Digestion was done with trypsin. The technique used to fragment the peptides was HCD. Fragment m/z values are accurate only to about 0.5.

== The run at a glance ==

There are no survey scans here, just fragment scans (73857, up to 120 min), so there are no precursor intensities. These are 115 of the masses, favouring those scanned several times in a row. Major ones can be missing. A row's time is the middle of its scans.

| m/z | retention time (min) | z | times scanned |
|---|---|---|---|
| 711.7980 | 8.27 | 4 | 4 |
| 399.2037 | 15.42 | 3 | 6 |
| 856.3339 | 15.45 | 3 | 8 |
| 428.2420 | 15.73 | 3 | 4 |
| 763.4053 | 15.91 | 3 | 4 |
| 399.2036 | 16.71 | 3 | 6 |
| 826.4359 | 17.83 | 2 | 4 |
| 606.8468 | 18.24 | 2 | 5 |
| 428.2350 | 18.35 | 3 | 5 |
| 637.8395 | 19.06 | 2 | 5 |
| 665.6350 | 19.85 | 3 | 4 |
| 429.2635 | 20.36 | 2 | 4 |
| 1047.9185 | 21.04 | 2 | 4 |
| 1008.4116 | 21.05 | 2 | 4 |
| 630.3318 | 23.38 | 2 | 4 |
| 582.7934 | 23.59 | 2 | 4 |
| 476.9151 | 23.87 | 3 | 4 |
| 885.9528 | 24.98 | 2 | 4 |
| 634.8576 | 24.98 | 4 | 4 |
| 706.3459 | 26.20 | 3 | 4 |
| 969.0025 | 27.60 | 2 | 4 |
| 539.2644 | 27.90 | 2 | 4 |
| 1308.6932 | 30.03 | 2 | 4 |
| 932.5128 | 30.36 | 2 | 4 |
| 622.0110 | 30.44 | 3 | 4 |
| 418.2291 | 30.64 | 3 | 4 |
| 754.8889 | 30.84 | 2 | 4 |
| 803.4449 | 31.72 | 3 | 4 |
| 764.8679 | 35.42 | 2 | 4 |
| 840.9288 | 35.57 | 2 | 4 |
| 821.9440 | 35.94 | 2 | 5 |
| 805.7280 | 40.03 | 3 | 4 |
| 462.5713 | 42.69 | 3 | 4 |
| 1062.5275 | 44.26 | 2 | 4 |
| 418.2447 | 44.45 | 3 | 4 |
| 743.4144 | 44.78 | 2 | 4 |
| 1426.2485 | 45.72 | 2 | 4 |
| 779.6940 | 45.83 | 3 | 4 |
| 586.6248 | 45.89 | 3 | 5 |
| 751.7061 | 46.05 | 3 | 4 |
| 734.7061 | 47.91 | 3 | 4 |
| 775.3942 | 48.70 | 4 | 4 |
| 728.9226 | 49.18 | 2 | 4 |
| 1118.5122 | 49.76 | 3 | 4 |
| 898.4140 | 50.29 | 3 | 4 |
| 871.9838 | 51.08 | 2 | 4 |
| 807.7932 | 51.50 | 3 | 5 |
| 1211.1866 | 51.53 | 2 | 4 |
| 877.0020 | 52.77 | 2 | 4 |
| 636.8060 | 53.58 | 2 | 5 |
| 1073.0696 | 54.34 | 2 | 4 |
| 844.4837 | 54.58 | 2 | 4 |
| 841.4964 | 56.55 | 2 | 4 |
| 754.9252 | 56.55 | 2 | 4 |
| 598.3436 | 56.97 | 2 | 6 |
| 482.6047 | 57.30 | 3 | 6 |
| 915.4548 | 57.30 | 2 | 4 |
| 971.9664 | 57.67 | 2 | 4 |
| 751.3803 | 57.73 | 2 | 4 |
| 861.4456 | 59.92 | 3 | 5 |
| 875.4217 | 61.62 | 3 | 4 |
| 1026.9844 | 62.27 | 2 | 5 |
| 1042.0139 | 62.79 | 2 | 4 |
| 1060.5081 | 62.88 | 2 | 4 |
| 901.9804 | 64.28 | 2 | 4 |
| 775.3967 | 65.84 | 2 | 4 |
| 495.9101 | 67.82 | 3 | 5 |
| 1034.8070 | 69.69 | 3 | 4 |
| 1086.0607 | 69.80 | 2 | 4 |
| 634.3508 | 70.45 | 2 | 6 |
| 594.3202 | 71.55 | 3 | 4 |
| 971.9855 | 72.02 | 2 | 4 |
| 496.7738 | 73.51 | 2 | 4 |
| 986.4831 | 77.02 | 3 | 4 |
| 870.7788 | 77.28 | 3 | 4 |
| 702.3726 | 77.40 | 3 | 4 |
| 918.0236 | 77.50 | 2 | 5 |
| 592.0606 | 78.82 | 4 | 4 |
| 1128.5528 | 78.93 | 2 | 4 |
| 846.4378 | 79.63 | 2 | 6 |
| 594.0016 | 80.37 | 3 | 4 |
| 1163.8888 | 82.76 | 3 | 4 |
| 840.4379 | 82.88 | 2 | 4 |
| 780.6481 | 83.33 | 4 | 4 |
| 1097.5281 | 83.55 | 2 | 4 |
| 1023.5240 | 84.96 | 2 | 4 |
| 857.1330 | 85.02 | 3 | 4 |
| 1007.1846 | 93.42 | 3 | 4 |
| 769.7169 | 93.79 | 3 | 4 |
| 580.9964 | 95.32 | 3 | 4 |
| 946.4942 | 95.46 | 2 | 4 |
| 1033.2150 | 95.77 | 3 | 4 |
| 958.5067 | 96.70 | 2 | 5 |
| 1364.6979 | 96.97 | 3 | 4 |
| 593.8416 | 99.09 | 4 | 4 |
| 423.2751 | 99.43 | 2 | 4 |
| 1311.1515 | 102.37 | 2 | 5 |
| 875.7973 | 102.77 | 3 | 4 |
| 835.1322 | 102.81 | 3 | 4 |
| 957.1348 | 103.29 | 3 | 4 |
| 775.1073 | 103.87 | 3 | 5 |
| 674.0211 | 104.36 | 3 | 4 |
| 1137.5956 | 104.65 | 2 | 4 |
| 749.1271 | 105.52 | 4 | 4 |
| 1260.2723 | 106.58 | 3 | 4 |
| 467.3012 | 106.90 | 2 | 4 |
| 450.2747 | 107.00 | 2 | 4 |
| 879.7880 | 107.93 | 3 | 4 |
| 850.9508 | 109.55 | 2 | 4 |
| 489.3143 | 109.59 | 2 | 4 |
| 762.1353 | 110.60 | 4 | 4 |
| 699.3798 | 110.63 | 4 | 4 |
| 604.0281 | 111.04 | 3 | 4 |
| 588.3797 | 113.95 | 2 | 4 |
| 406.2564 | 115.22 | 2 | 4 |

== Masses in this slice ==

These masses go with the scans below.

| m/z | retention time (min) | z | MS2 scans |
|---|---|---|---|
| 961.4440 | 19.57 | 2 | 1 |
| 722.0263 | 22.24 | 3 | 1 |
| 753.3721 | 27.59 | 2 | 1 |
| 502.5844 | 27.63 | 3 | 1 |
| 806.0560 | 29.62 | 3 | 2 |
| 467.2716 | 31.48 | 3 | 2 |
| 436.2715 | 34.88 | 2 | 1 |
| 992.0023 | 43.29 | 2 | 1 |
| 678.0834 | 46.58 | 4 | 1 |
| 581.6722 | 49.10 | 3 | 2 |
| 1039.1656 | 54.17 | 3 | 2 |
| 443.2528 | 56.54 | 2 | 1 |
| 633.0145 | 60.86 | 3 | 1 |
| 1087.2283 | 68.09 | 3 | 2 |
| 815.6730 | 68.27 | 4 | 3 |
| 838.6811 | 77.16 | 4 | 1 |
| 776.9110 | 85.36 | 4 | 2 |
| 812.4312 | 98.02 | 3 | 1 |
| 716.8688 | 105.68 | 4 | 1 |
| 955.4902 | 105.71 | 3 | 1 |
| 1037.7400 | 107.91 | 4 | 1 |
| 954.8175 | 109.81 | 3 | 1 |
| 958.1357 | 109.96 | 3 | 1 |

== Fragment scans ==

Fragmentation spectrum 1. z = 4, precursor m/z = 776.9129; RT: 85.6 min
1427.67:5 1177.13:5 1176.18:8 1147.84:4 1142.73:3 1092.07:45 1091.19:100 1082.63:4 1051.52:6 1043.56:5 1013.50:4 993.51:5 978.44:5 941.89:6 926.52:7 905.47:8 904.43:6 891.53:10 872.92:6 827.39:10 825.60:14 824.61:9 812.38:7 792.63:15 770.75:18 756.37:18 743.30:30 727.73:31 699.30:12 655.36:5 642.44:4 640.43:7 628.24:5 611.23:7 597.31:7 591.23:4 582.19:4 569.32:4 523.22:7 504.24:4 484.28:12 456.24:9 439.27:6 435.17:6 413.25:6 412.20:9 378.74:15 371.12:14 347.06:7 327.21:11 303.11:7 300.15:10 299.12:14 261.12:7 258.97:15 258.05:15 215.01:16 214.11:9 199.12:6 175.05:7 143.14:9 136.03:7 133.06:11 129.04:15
Interpreted peaks:
| m/z | ion |
|---|---|
| 175.05 | y1 |
| 756.37 | y6 |
| 378.74 | y6++ |
| 827.39 | y7 |
| 926.52 | y8 |
| 1427.67 | y13 |
| 993.51 | y17++ |
| 1091.19 | y19++ |
| 129.04 | b2 |
| 258.05 | b3 |
| 371.12 | b4 |
| 484.28 | b5 |
| 597.31 | b6 |
| 299.12 | b6++ |
| 1082.63 | y19-H2O++ |
| 905.47 | b10-H2O |
| 456.24 | a5 |
| 569.32 | a6 |
| 136.03 | imm(Y) |
Possible sequences:
#1 AGELLLGVGIPVEQ(+0.98)HYGPMSEVAPGWKLR (0.50)
#2 AGELLLGVGIPVEQHYGPMSEVAPGWKLR isolated at M+1 (0.45)
The extra dalton could be deamidation or an isotope peak.

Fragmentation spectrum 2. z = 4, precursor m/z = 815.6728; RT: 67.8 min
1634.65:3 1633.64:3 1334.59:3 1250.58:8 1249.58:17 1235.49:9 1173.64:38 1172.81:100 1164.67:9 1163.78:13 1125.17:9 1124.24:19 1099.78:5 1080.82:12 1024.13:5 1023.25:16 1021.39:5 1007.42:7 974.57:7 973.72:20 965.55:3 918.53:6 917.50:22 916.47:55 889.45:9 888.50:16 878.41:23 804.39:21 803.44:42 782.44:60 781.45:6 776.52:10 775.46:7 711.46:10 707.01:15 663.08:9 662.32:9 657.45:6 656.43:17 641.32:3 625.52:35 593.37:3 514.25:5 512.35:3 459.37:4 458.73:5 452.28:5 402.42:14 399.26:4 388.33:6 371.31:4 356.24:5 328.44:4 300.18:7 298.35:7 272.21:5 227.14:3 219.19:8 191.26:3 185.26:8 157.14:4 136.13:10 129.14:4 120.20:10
Interpreted peaks:
| m/z | ion |
|---|---|
| 388.33 | y3 |
| 711.46 | y6 |
| 356.24 | y6++ |
| 662.32 | y11++ |
| 973.72 | y16++ |
| 1023.25 | y17++ |
| 1080.82 | y18++ |
| 1124.24 | y19++ |
| 1172.81 | y20++ |
| 782.44 | y20+++ |
| 656.43 | b6 |
| 803.44 | b7 |
| 402.42 | b7++ |
| 458.73 | b8++ |
| 129.14 | y1-H2O |
| 371.31 | y3-NH3 |
| 1163.78 | y20-H2O++ |
| 775.46 | a7 |
| 888.50 | a8 |
| 916.47 | b8 or y15++ |
| 120.20 | imm(F) |
| 136.13 | imm(Y) |
| 657.45 | b6 isotope |
| 804.39 | b7 isotope |
Possible sequences:
#1 GRPITMFIPSDVDNYDDIRTELPPEKLK (0.90)

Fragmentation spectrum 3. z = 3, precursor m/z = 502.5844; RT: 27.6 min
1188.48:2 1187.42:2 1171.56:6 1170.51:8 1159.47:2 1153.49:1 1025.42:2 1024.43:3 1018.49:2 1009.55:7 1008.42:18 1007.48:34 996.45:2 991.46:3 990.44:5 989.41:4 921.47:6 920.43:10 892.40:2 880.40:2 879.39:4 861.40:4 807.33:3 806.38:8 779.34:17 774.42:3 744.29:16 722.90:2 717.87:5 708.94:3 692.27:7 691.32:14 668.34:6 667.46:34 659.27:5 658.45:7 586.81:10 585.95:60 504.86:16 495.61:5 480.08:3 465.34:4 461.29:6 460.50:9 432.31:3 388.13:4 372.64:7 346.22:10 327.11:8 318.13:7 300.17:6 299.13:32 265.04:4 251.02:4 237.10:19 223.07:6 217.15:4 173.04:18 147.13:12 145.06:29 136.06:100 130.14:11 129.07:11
Interpreted peaks:
| m/z | ion |
|---|---|
| 147.13 | y1 |
| 388.13 | y4 |
| 691.32 | y6 |
| 346.22 | y6++ |
| 806.38 | y7 |
| 920.43 | y8 |
| 460.50 | y8++ |
| 1007.48 | y9 |
| 1170.51 | y10 |
| 585.95 | y10++ |
| 667.46 | y11++ |
| 717.87 | y12++ |
| 173.04 | b2 |
| 129.07 | y1-H2O |
| 299.13 | y3-H2O |
| 989.41 | y9-H2O |
| 990.44 | y9-NH3 |
| 318.13 | b3-H2O |
| 145.06 | a2 |
| 136.06 | imm(Y) |
| 692.27 | y6 isotope |
| 807.33 | y7 isotope |
| 921.47 | y8 isotope |
| 991.46 | y9-NH3 isotope |
| 1008.42 | y9 isotope |
| 1171.56 | y10 isotope |
Possible sequences:
#1 ATYYSNDFRAGLK (0.99)

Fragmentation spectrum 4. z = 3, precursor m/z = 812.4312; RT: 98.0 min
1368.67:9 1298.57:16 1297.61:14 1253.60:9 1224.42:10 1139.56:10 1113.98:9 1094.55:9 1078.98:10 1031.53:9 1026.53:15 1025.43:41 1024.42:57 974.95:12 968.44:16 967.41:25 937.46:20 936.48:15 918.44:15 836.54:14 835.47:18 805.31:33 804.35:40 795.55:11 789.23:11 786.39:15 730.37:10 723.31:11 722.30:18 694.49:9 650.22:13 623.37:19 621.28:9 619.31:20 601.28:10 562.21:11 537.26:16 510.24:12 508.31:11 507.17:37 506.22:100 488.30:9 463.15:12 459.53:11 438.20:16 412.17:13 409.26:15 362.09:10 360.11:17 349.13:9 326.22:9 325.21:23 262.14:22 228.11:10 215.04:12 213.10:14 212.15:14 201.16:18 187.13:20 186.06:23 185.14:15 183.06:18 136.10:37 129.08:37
Interpreted peaks:
| m/z | ion |
|---|---|
| 262.14 | y2 |
| 506.22 | y4 |
| 619.31 | y5 |
| 804.35 | y7 |
| 967.41 | y8 |
| 1024.42 | y9 |
| 186.06 | b2 |
| 510.24 | b5 |
| 623.37 | b6 |
| 722.30 | b7 |
| 835.47 | b8 |
| 936.48 | b9 |
| 1297.61 | b12 |
| 129.08 | y1-H2O |
| 601.28 | y5-H2O |
| 786.39 | y7-H2O |
| 918.44 | b9-H2O |
| 136.10 | imm(Y) |
| 507.17 | y4 isotope |
| 723.31 | b7 isotope |
| 968.44 | y8 isotope |
| 1025.43 | y9 isotope |
Possible sequences:
#1 GKPNIIVLTMDDLGYGQLPFDK isolated at M+1 (0.99)

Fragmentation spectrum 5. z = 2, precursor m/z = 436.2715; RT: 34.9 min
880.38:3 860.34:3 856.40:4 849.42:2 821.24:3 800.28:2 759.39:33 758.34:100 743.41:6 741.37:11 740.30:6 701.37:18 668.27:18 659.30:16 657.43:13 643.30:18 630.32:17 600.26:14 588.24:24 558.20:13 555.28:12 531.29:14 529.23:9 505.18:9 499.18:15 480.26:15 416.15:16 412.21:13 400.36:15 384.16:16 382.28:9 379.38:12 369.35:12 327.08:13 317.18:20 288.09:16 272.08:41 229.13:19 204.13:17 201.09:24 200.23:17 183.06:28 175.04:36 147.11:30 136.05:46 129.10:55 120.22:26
Interpreted peaks:
| m/z | ion |
|---|---|
| 175.04 | y1 |
| 758.34 | y7 |
| 201.09 | b2 |
| 499.18 | b5 |
| 740.30 | y7-H2O |
| 741.37 | y7-NH3 |
| 183.06 | b2-H2O |
| 272.08 | y2 or b3 |
| 600.26 | y5 or b6 |
| 759.39 | y7 isotope |
Possible sequences:
#1 ISAKVTPR (0.90)
#2 KIVDQIR (0.05)
The fragments do not clearly separate these candidates.

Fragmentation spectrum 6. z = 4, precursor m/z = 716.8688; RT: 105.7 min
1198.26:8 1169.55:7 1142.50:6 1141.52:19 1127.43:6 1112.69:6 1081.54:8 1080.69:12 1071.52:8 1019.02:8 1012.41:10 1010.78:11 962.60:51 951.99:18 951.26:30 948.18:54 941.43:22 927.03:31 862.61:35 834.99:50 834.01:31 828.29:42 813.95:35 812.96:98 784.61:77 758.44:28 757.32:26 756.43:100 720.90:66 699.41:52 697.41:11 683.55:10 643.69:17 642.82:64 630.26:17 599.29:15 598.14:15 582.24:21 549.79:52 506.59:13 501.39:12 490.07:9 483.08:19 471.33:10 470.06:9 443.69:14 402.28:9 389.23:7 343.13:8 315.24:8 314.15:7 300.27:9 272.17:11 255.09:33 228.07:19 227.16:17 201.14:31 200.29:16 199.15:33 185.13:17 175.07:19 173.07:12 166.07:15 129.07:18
Interpreted peaks:
| m/z | ion |
|---|---|
| 175.07 | y1 |
| 443.69 | y7++ |
| 501.39 | y8++ |
| 549.79 | y9++ |
| 642.82 | y10++ |
| 699.41 | y11++ |
| 756.43 | y12++ |
| 812.96 | y13++ |
| 862.61 | y14++ |
| 927.03 | y15++ |
| 962.60 | y16++ |
| 1019.02 | y17++ |
| 1169.55 | y20++ |
| 1198.26 | y21++ |
| 227.16 | b2 |
| 470.06 | b4 |
| 828.29 | b8 |
| 941.43 | b9 |
| 471.33 | b9++ |
| 1012.41 | b10 |
| 1141.52 | b11 |
| 199.15 | a2 |
| 314.15 | a3 |
| 1142.50 | b11 isotope |
Possible sequences:
#1 LIDQGDDAIAEVLNLWPDADRQQLR (0.99)

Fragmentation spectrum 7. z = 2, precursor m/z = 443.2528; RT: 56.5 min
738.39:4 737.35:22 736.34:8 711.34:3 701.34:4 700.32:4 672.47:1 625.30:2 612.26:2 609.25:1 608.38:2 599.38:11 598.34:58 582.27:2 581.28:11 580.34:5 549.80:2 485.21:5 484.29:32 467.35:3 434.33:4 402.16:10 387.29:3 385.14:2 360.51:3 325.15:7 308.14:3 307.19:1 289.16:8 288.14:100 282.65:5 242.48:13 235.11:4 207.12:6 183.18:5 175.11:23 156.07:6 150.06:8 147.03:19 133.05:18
Interpreted peaks:
| m/z | ion |
|---|---|
| 387.29 | y3 |
| 484.29 | y4 |
| 242.48 | y4++ |
| 598.34 | y5 |
| 288.14 | b2 |
| 402.16 | b3 |
| 612.26 | b5 |
| 467.35 | y4-NH3 |
| 580.34 | y5-H2O |
| 581.28 | y5-NH3 |
| 385.14 | b3-NH3 |
| 147.03 | a1 |
| 175.11 | y1 or b1 |
| 434.33 | prec-H2O++ |
| 485.21 | y4 isotope |
| 582.27 | y5-NH3 isotope |
| 599.38 | y5 isotope |
Possible sequences:
#1 (+43.01)-MLNPIVR (0.70)

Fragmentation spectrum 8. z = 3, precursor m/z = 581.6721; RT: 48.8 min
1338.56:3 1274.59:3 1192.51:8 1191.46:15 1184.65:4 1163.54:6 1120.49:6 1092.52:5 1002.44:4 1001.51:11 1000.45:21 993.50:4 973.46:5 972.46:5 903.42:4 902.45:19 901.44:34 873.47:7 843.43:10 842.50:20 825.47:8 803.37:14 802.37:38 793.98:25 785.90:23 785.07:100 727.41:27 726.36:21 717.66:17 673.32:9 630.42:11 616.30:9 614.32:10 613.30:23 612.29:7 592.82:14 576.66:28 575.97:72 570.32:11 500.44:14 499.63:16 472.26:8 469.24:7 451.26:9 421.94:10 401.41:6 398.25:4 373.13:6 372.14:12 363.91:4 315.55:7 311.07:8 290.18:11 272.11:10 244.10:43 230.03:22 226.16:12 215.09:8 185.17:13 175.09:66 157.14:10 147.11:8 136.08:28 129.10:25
Interpreted peaks:
| m/z | ion |
|---|---|
| 175.09 | y1 |
| 290.18 | y2 |
| 630.42 | y5 |
| 842.50 | y7 |
| 421.94 | y7++ |
| 499.63 | y9++ |
| 1274.59 | y11 |
| 673.32 | y12++ |
| 793.98 | y14++ |
| 136.08 | b2++ |
| 398.25 | b3 |
| 469.24 | b4 |
| 616.30 | b5 |
| 802.37 | b7 |
| 901.44 | b8 |
| 1000.45 | b9 |
| 1184.65 | b11 |
| 592.82 | b11++ |
| 785.07 | b14++ |
| 157.14 | y1-H2O |
| 272.11 | y2-H2O |
| 612.29 | y5-H2O |
| 613.30 | y5-NH3 |
| 726.36 | y6-NH3 |
| 825.47 | y7-NH3 |
| 129.10 | a1 |
| 451.26 | b4-H2O or b8++ |
| 727.41 | b13++ or b6-H2O |
| 575.97 | prec-H2O+++ |
| 614.32 | y5-NH3 isotope |
| 803.37 | b7 isotope |
| 843.43 | y7 isotope |
| 902.45 | b8 isotope |
| 1001.51 | b9 isotope |
Possible sequences:
#1 RLQAFEGVVIAIRN(+0.98)R (0.99)

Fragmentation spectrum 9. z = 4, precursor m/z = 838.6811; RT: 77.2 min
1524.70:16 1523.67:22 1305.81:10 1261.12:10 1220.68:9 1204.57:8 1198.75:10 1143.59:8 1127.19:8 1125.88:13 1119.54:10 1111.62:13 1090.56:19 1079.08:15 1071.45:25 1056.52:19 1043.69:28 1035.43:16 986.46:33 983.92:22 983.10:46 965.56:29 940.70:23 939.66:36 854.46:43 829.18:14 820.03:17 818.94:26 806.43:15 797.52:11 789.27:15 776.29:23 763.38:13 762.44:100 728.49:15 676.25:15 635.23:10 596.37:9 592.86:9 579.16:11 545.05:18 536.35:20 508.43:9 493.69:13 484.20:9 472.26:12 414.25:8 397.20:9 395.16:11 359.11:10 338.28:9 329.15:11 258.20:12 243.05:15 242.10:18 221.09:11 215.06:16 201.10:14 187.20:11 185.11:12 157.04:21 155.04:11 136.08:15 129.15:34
Interpreted peaks:
| m/z | ion |
|---|---|
| 854.46 | y6 |
| 1523.67 | y13 |
| 762.44 | y13++ |
| 818.94 | y14++ |
| 939.66 | y17++ |
| 983.10 | y18++ |
| 1090.56 | y20++ |
| 1125.88 | y21++ |
| 185.11 | b2 |
| 129.15 | y1-H2O |
| 484.20 | b5-H2O |
| 157.04 | a2 |
| 1056.52 | y30+++ or b22++ |
| 136.08 | imm(Y) |
| 1524.70 | y13 isotope |
Possible sequences:
#1 ALPGYGDGEIQATISGLALPGETVADQHKQWK isolated at M+1 (0.90)

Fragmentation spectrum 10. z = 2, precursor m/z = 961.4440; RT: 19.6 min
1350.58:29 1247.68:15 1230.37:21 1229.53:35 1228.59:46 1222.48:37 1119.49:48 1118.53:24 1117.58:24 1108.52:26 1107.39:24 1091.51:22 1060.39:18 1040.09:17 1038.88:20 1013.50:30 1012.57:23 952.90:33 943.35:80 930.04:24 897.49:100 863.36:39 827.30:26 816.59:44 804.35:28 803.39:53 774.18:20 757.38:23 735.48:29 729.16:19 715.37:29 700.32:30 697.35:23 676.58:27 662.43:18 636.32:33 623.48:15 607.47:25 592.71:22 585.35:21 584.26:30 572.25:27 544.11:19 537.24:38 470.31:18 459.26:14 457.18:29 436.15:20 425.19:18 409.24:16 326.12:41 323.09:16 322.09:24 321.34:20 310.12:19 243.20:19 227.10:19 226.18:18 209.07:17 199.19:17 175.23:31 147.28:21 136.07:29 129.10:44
Interpreted peaks:
| m/z | ion |
|---|---|
| 310.12 | y2 |
| 457.18 | y3 |
| 863.36 | y6 |
| 1107.39 | y8 |
| 1222.48 | y9 |
| 1350.58 | y10 |
| 243.20 | b2 |
| 459.26 | b4 |
| 572.25 | b5 |
| 129.10 | y1-H2O |
| 226.18 | b2-NH3 |
| 700.32 | y5 or b6 |
| 136.07 | imm(Y) |
Possible sequences:
#1 NKSEIKDDEYNEFYK (0.98)

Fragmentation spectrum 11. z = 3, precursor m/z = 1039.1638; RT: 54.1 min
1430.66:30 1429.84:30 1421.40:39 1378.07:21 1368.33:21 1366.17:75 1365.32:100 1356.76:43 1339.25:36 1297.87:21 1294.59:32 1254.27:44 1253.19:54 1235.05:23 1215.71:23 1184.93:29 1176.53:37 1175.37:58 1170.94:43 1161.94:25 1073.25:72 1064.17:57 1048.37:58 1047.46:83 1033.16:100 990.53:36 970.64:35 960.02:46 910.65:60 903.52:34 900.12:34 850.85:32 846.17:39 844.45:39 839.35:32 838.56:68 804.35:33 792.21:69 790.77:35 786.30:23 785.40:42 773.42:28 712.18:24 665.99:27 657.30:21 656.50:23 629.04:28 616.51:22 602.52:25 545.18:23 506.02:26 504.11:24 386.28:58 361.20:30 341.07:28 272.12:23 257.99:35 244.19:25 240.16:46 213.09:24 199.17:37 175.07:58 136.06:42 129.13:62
Interpreted peaks:
| m/z | ion |
|---|---|
| 175.07 | y1 |
| 361.20 | y3 |
| 545.18 | y5 |
| 804.35 | y7 |
| 903.52 | y8 |
| 990.53 | y9 |
| 1047.46 | y10 |
| 1175.37 | y11 |
| 785.40 | y14++ |
| 1064.17 | y19++ |
| 1170.94 | y21++ |
| 1235.05 | y22++ |
| 1365.32 | y24++ |
| 910.65 | y24+++ |
| 1429.84 | y25++ |
| 129.13 | b2++ |
| 386.28 | b3 |
| 773.42 | b13++ |
| 970.64 | b16++ |
| 1378.07 | b24++ |
| 712.18 | y13-H2O++ or y13-NH3++ |
| 1161.94 | y21-H2O++ or y21-NH3++ |
| 1033.16 | prec-H2O+++ |
| 136.06 | imm(Y) |
| 1048.37 | y10 isotope |
| 1176.53 | y11 isotope |
Possible sequences:
#1 KQEPYENVTLDVEEQHQGSVMQALGER isolated at M+1 (0.80)
#2 KQEPYENVTLDVEEQHQ(+0.98)GSVMQALGER (0.10)

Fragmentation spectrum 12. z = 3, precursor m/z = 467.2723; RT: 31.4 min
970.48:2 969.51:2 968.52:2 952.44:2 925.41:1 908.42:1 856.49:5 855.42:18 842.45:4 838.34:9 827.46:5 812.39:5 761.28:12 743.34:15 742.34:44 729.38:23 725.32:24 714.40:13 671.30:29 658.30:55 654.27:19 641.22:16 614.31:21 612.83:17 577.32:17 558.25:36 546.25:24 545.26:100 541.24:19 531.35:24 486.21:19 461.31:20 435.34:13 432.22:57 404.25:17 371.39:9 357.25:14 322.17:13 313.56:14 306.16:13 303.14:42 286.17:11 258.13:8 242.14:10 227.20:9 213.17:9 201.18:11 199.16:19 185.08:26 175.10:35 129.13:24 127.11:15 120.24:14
Interpreted peaks: none made
Possible sequences: no confident match

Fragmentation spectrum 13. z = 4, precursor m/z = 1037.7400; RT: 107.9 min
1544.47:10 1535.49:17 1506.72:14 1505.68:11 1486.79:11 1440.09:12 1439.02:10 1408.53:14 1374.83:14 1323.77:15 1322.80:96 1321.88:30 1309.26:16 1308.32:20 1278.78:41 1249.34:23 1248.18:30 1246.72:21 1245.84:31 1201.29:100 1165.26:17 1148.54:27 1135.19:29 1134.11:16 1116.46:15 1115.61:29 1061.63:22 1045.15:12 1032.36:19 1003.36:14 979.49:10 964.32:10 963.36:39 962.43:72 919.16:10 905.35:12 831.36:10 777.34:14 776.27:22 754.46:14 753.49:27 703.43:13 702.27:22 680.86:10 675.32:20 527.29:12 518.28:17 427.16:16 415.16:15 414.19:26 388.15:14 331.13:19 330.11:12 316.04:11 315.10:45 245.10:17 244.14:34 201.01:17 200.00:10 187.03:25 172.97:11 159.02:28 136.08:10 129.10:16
Interpreted peaks:
| m/z | ion |
|---|---|
| 244.14 | y2 |
| 331.13 | y3 |
| 388.15 | y4 |
| 675.32 | y7 |
| 776.27 | y8 |
| 905.35 | y9 |
| 962.43 | y10 |
| 1061.63 | y11 |
| 1148.54 | y12 |
| 1408.53 | y14 |
| 1505.68 | y15 |
| 753.49 | y15++ |
| 1045.15 | y28+++ |
| 1245.84 | y33+++ |
| 1278.78 | y34+++ |
| 187.03 | b2 |
| 315.10 | b3 |
| 414.19 | b4 |
| 527.29 | b5 |
| 1544.47 | b26++ |
| 129.10 | y1-H2O |
| 159.02 | a2 |
| 136.08 | imm(Y) |
| 777.34 | y8 isotope |
| 963.36 | y10 isotope |
Possible sequences:
#1 DAQVLDELMGERTDTFLFHYNFPPYSVGETGMVGSPK (0.99)

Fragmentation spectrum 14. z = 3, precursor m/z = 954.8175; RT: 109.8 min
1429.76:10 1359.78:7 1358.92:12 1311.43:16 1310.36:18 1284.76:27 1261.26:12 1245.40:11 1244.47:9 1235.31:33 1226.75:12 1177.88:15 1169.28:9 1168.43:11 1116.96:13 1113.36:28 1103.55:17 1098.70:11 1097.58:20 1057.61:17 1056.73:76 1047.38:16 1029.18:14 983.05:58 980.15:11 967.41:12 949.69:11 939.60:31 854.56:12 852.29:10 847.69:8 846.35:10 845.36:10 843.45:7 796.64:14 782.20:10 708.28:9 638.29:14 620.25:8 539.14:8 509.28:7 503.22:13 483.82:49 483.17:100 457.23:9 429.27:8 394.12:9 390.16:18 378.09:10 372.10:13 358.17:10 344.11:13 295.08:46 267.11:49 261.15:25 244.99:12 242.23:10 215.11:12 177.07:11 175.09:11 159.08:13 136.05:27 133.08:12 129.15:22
Interpreted peaks: none made
Possible sequences: not identified

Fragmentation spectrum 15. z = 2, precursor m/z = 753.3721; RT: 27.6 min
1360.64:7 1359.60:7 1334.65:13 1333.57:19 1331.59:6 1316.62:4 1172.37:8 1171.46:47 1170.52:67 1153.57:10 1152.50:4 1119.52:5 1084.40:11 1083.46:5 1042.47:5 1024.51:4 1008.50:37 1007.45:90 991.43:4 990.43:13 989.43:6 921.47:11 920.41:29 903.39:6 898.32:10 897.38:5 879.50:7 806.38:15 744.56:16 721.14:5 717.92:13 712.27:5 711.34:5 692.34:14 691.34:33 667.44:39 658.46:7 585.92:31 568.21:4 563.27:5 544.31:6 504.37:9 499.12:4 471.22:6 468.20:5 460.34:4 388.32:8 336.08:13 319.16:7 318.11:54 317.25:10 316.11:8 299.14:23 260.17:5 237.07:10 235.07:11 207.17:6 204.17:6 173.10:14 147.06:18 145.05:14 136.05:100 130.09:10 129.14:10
The same neutral mass as scan 3, in a different charge state and at about the same time. Recurring here: that scan's y6, y7, y8, y9, y10, y10++, y11++ and y12++.
Interpreted peaks:
| m/z | ion |
|---|---|
| 147.06 | y1 |
| 260.17 | y2 |
| 317.25 | y3 |
| 388.32 | y4 |
| 544.31 | y5 |
| 691.34 | y6 |
| 806.38 | y7 |
| 920.41 | y8 |
| 1007.45 | y9 |
| 504.37 | y9++ |
| 1170.52 | y10 |
| 585.92 | y10++ |
| 1333.57 | y11 |
| 667.44 | y11++ |
| 717.92 | y12++ |
| 173.10 | b2 |
| 336.08 | b3 |
| 499.12 | b4 |
| 1359.60 | b12 |
| 299.14 | y3-H2O |
| 903.39 | y8-NH3 |
| 989.43 | y9-H2O |
| 990.43 | y9-NH3 |
| 1152.50 | y10-H2O |
| 1153.57 | y10-NH3 |
| 1316.62 | y11-NH3 |
| 318.11 | b3-H2O |
| 568.21 | b5-H2O |
| 145.05 | a2 |
| 471.22 | a4 |
| 1331.59 | a12 |
| 744.56 | prec-H2O++ |
| 136.05 | imm(Y) |
| 692.34 | y6 isotope |
| 921.47 | y8 isotope |
| 991.43 | y9-NH3 isotope |
| 1008.50 | y9 isotope |
| 1171.46 | y10 isotope |
| 1334.65 | y11 isotope |
| 1360.64 | b12 isotope |
Possible sequences:
#1 ATYYSNDFRAGLK (0.99)

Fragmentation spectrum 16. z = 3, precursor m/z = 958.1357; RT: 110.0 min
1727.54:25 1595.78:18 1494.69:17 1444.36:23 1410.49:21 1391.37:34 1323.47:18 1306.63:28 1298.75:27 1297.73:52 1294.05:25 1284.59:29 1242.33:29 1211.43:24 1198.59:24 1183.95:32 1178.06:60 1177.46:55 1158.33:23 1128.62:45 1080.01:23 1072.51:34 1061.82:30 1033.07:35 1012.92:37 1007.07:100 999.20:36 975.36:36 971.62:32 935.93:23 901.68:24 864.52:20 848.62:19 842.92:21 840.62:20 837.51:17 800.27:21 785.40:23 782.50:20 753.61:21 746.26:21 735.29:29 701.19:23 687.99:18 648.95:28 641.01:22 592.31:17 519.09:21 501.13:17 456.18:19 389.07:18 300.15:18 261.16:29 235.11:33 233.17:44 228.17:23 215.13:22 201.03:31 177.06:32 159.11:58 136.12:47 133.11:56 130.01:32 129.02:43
Interpreted peaks:
| m/z | ion |
|---|---|
| 735.29 | y7 |
| 1007.07 | y18++ |
| 1178.06 | y21++ |
| 785.40 | y21+++ |
| 1242.33 | y22++ |
| 1306.63 | y23++ |
| 261.16 | b2 |
| 519.09 | b4 |
| 1158.33 | b10 |
| 701.19 | b12++ |
| 1012.92 | b17++ |
| 129.02 | y1-H2O |
| 228.17 | y2-H2O |
| 501.13 | b4-H2O |
| 233.17 | a2 |
| 848.62 | b14++ or y8 |
Possible sequences:
#1 LFEEPEDPSNRSFFSEIISSISDVK (0.90)

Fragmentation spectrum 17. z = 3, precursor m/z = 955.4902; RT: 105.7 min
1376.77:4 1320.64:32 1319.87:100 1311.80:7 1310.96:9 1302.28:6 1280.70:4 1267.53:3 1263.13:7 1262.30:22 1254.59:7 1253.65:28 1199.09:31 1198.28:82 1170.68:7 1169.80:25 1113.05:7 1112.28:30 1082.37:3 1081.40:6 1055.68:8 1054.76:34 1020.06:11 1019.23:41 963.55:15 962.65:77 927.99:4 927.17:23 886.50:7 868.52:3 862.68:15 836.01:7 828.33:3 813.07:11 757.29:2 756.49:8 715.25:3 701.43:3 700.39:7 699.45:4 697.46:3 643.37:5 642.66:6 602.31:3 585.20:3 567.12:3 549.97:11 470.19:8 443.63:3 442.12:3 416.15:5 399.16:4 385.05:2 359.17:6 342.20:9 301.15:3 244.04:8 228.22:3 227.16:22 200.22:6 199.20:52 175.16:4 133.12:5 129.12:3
Same neutral mass as scan 6, in a different charge state and at about the same time. Recurring here: that scan's y12++, y13++, y14++, y15++, y16++, y17++, y20++ and y21++.
Interpreted peaks:
| m/z | ion |
|---|---|
| 175.16 | y1 |
| 416.15 | y3 |
| 700.39 | y5 |
| 886.50 | y7 |
| 549.97 | y9++ |
| 699.45 | y11++ |
| 756.49 | y12++ |
| 813.07 | y13++ |
| 862.68 | y14++ |
| 927.17 | y15++ |
| 962.65 | y16++ |
| 1019.23 | y17++ |
| 1054.76 | y18++ |
| 1112.28 | y19++ |
| 1169.80 | y20++ |
| 1198.28 | y21++ |
| 1262.30 | y22++ |
| 1319.87 | y23++ |
| 227.16 | b2 |
| 342.20 | b3 |
| 470.19 | b4 |
| 828.33 | b8 |
| 868.52 | y7-H2O |
| 1267.53 | y10-NH3 |
| 199.20 | a2 |
| 1310.96 | y23-H2O++ or y23-NH3++ |
| 701.43 | y5 isotope |
Possible sequences:
#1 LIDQGDDAIAEVLNLWPDADRQQLR (0.99)

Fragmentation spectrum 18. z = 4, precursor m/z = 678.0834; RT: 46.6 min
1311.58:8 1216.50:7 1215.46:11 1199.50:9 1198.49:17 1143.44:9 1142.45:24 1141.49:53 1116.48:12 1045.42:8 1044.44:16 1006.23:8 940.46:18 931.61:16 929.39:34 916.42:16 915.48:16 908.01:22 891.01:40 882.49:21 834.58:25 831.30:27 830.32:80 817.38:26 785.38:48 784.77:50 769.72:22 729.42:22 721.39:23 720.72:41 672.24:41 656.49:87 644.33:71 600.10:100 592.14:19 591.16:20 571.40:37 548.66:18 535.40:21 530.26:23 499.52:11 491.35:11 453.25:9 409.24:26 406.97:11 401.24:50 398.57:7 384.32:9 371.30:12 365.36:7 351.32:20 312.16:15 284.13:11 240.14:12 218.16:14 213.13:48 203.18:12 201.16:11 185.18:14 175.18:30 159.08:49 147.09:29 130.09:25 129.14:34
Interpreted peaks:
| m/z | ion |
|---|---|
| 175.18 | y1 |
| 401.24 | y3 |
| 201.16 | y3++ |
| 530.26 | y4 |
| 644.33 | y5 |
| 830.32 | y6 |
| 929.39 | y7 |
| 1044.44 | y8 |
| 1141.49 | y9 |
| 571.40 | y9++ |
| 785.38 | b6 |
| 535.40 | b9++ |
| 1198.49 | b10 |
| 600.10 | b10++ |
| 1311.58 | b11 |
| 656.49 | b11++ |
| 720.72 | b12++ |
| 784.77 | b13++ |
| 891.01 | b15++ |
| 940.46 | b16++ |
| 240.14 | b2-H2O |
| 931.61 | b16-H2O++ |
| 159.08 | imm(W) |
| 831.30 | y6 isotope |
| 1045.42 | y8 isotope |
| 1142.45 | y9 isotope |
| 1199.50 | b10 isotope |
Possible sequences:
#1 KERLEEVNAELEQPDVWNEPER (0.99)

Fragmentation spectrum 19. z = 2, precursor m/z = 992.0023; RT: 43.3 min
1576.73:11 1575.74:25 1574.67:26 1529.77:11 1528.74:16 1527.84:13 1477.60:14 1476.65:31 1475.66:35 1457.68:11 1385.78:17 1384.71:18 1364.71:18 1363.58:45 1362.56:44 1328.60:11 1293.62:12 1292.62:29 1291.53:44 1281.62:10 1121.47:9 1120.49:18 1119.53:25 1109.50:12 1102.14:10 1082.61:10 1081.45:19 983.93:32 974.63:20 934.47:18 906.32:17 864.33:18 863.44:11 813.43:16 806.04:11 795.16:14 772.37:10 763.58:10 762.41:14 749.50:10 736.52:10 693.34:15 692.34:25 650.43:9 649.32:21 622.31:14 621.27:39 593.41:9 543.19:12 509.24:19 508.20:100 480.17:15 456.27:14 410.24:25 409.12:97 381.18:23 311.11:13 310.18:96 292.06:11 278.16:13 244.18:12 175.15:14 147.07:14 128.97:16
Interpreted peaks:
| m/z | ion |
|---|---|
| 147.07 | y1 |
| 278.16 | y2 |
| 649.32 | y6 |
| 762.41 | y7 |
| 863.44 | y8 |
| 934.47 | y9 |
| 1119.53 | y11 |
| 1291.53 | y13 |
| 1362.56 | y14 |
| 1475.66 | y15 |
| 1574.67 | y16 |
| 310.18 | b3 |
| 409.12 | b4 |
| 508.20 | b5 |
| 621.27 | b6 |
| 692.34 | b7 |
| 864.33 | b9 |
| 1120.49 | b12 |
| 128.97 | y1-H2O |
| 1457.68 | y15-H2O |
| 292.06 | b3-H2O |
| 381.18 | a4 |
| 480.17 | a5 |
| 983.93 | prec-NH3++ |
| 410.24 | b4 isotope |
| 509.24 | b5 isotope |
| 622.31 | b6 isotope |
| 650.43 | y6 isotope |
| 1121.47 | b12 isotope |
| 1292.62 | y13 isotope |
| 1476.65 | y15 isotope |
| 1575.74 | y16 isotope |
Possible sequences:
#1 N(+0.98)GHVVIAGDGQATLGNTVMK (0.95)

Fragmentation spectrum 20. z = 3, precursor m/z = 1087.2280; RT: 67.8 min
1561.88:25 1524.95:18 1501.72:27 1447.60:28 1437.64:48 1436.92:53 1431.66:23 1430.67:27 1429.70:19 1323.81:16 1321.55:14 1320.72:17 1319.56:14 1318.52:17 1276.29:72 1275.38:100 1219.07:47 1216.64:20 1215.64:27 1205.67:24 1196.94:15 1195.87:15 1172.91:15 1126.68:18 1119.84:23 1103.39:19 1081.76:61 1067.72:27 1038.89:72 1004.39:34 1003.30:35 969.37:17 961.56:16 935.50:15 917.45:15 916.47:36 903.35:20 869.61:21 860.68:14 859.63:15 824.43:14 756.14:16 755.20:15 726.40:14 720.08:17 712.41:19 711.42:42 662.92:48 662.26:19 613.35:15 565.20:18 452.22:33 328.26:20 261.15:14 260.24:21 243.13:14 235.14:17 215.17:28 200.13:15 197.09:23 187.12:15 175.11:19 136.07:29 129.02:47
Interpreted peaks:
| m/z | ion |
|---|---|
| 260.24 | y2 |
| 711.42 | y6 |
| 824.43 | y7 |
| 720.08 | y12++ |
| 1172.91 | y20++ |
| 916.47 | b8 |
| 1215.64 | b11 |
| 1429.70 | b13 |
| 969.37 | b17++ |
| 1103.39 | b19++ |
| 1219.07 | b21++ |
| 1275.38 | b22++ |
| 1436.92 | b25++ |
| 1038.89 | b27+++ |
| 129.02 | y1-H2O |
| 243.13 | y2-NH3 |
| 935.50 | y8-H2O |
| 197.09 | b2-NH3 |
| 1323.81 | y11 or b23++ |
| 136.07 | imm(Y) |
| 712.41 | y6 isotope |
| 917.45 | b8 isotope |
| 1216.64 | b11 isotope |
Possible sequences:
#1 GRPITMFIPSDVDNYDDIRTELPPEKLK (0.90)

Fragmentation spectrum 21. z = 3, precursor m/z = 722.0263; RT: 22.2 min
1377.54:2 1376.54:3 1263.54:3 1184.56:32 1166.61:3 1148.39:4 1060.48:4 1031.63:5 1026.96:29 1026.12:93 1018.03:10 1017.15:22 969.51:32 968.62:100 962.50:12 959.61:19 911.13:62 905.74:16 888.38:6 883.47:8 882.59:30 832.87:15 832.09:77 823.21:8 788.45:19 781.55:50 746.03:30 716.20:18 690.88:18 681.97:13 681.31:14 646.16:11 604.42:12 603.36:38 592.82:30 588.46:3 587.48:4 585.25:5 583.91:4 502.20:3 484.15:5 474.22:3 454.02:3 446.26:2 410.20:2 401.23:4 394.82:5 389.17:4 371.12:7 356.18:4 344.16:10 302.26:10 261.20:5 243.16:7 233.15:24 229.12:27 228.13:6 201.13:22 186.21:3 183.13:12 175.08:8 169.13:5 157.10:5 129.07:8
Interpreted peaks:
| m/z | ion |
|---|---|
| 175.08 | y1 |
| 603.36 | y5 |
| 788.45 | y7 |
| 394.82 | y7++ |
| 587.48 | y10++ |
| 681.31 | y12++ |
| 746.03 | y13++ |
| 832.09 | y15++ |
| 882.59 | y16++ |
| 911.13 | y17++ |
| 968.62 | y18++ |
| 646.16 | y18+++ |
| 1026.12 | y19++ |
| 229.12 | b2 |
| 344.16 | b3 |
| 401.23 | b4 |
| 502.20 | b5 |
| 1376.54 | b13 |
| 157.10 | y1-H2O |
| 959.61 | y18-H2O++ |
| 1017.15 | y19-H2O++ |
| 484.15 | b5-H2O |
| 201.13 | a2 |
| 474.22 | a5 |
| 302.26 | y5++ or b6++ |
| 781.55 | y14++ or b15++ |
| 716.20 | prec-H2O+++ |
| 604.42 | y5 isotope |
| 1377.54 | b13 isotope |
Possible sequences:
#1 LDDGTTAESTRNN(+0.98)GKPALFR (0.95)

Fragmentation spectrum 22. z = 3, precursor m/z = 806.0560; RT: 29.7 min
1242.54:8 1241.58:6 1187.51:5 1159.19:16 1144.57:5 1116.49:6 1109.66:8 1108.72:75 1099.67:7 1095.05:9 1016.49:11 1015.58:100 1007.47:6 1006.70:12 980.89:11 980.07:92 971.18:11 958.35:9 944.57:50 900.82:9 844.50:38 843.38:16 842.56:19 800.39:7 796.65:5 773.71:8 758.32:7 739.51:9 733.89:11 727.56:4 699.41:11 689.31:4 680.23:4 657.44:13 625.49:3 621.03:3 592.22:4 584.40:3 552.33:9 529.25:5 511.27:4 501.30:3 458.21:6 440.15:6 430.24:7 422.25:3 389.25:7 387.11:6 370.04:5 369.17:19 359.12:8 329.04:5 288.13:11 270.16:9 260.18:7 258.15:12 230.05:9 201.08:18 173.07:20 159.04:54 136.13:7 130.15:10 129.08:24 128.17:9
Interpreted peaks:
| m/z | ion |
|---|---|
| 389.25 | y3 |
| 552.33 | y4 |
| 422.25 | y6++ |
| 958.35 | y7 |
| 844.50 | y14++ |
| 900.82 | y15++ |
| 944.57 | y16++ |
| 980.07 | y17++ |
| 1015.58 | y18++ |
| 1108.72 | y19++ |
| 739.51 | y19+++ |
| 1159.19 | y20++ |
| 201.08 | b2 |
| 387.11 | b3 |
| 458.21 | b4 |
| 1144.57 | b11 |
| 129.08 | y1-H2O |
| 258.15 | y2-NH3 |
| 971.18 | y17-H2O++ |
| 1006.70 | y18-H2O++ |
| 1099.67 | y19-H2O++ |
| 369.17 | b3-H2O |
| 440.15 | b4-H2O |
| 511.27 | b5-H2O |
| 173.07 | a2 |
| 359.12 | a3 |
| 430.24 | a4 |
| 501.30 | a5 |
| 136.13 | imm(Y) |
| 159.04 | imm(W) |
| 370.04 | b3-H2O isotope |
Possible sequences:
#1 VTWAASLGDRSENADYQYNKK (0.99)

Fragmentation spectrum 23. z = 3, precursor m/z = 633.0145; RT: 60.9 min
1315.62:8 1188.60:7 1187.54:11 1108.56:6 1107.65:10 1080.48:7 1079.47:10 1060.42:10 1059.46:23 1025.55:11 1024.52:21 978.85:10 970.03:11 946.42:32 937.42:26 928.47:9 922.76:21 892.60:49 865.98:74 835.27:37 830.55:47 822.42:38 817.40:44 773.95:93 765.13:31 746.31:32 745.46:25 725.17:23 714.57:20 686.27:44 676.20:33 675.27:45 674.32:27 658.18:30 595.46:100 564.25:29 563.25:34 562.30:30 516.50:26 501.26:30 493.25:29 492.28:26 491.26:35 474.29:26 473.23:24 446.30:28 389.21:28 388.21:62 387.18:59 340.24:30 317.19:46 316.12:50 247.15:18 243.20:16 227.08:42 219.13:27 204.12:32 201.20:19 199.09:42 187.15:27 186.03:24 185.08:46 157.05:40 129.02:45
Interpreted peaks:
| m/z | ion |
|---|---|
| 204.12 | y2 |
| 446.30 | y4 |
| 675.27 | y6 |
| 746.31 | y7 |
| 817.40 | y8 |
| 946.42 | y9 |
| 1059.46 | y10 |
| 1187.54 | y11 |
| 1315.62 | y12 |
| 563.25 | y15+++ |
| 892.60 | y16++ |
| 595.46 | y16+++ |
| 340.24 | b3 |
| 129.02 | y1-H2O |
| 187.15 | y2-NH3 |
| 316.12 | y3-NH3 |
| 928.47 | y9-H2O |
| 773.95 | b14-H2O++ |
| 1060.42 | y10 isotope |
| 1188.60 | y11 isotope |
Possible sequences:
#1 IPELEKQLEAATQLEGK (0.99)

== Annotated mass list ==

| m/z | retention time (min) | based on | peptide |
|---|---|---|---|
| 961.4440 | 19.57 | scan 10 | NKSEIKDDEYNEFYK |
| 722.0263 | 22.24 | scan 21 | LDDGTTAESTRNN(+0.98)GKPALFR |
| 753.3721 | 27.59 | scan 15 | ATYYSNDFRAGLK |
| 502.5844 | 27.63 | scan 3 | ATYYSNDFRAGLK |
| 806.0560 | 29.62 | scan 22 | VTWAASLGDRSENADYQYNKK |
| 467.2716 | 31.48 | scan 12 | unlabelled |
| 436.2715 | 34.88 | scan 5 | ISAKVTPR |
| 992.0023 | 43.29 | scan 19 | N(+0.98)GHVVIAGDGQATLGNTVMK |
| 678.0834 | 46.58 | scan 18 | KERLEEVNAELEQPDVWNEPER |
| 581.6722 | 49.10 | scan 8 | RLQAFEGVVIAIRN(+0.98)R |
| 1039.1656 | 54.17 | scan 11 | KQEPYENVTLDVEEQHQGSVMQALGER isolated at M+1 (modification uncertain) |
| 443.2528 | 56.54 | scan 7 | (+43.01)-MLNPIVR (uncertain) |
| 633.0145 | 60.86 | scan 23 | IPELEKQLEAATQLEGK |
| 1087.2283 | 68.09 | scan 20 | GRPITMFIPSDVDNYDDIRTELPPEKLK |
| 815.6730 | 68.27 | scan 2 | GRPITMFIPSDVDNYDDIRTELPPEKLK |
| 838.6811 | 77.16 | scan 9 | ALPGYGDGEIQATISGLALPGETVADQHKQWK isolated at M+1 |
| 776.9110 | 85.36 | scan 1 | AGELLLGVGIPVEQ(+0.98)HYGPMSEVAPGWKLR (uncertain) |
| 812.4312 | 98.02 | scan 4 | GKPNIIVLTMDDLGYGQLPFDK isolated at M+1 |
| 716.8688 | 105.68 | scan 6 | LIDQGDDAIAEVLNLWPDADRQQLR |
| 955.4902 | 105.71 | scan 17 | LIDQGDDAIAEVLNLWPDADRQQLR |
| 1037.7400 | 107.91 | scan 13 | DAQVLDELMGERTDTFLFHYNFPPYSVGETGMVGSPK |
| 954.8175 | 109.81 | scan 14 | unlabelled |
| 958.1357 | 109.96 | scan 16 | LFEEPEDPSNRSFFSEIISSISDVK |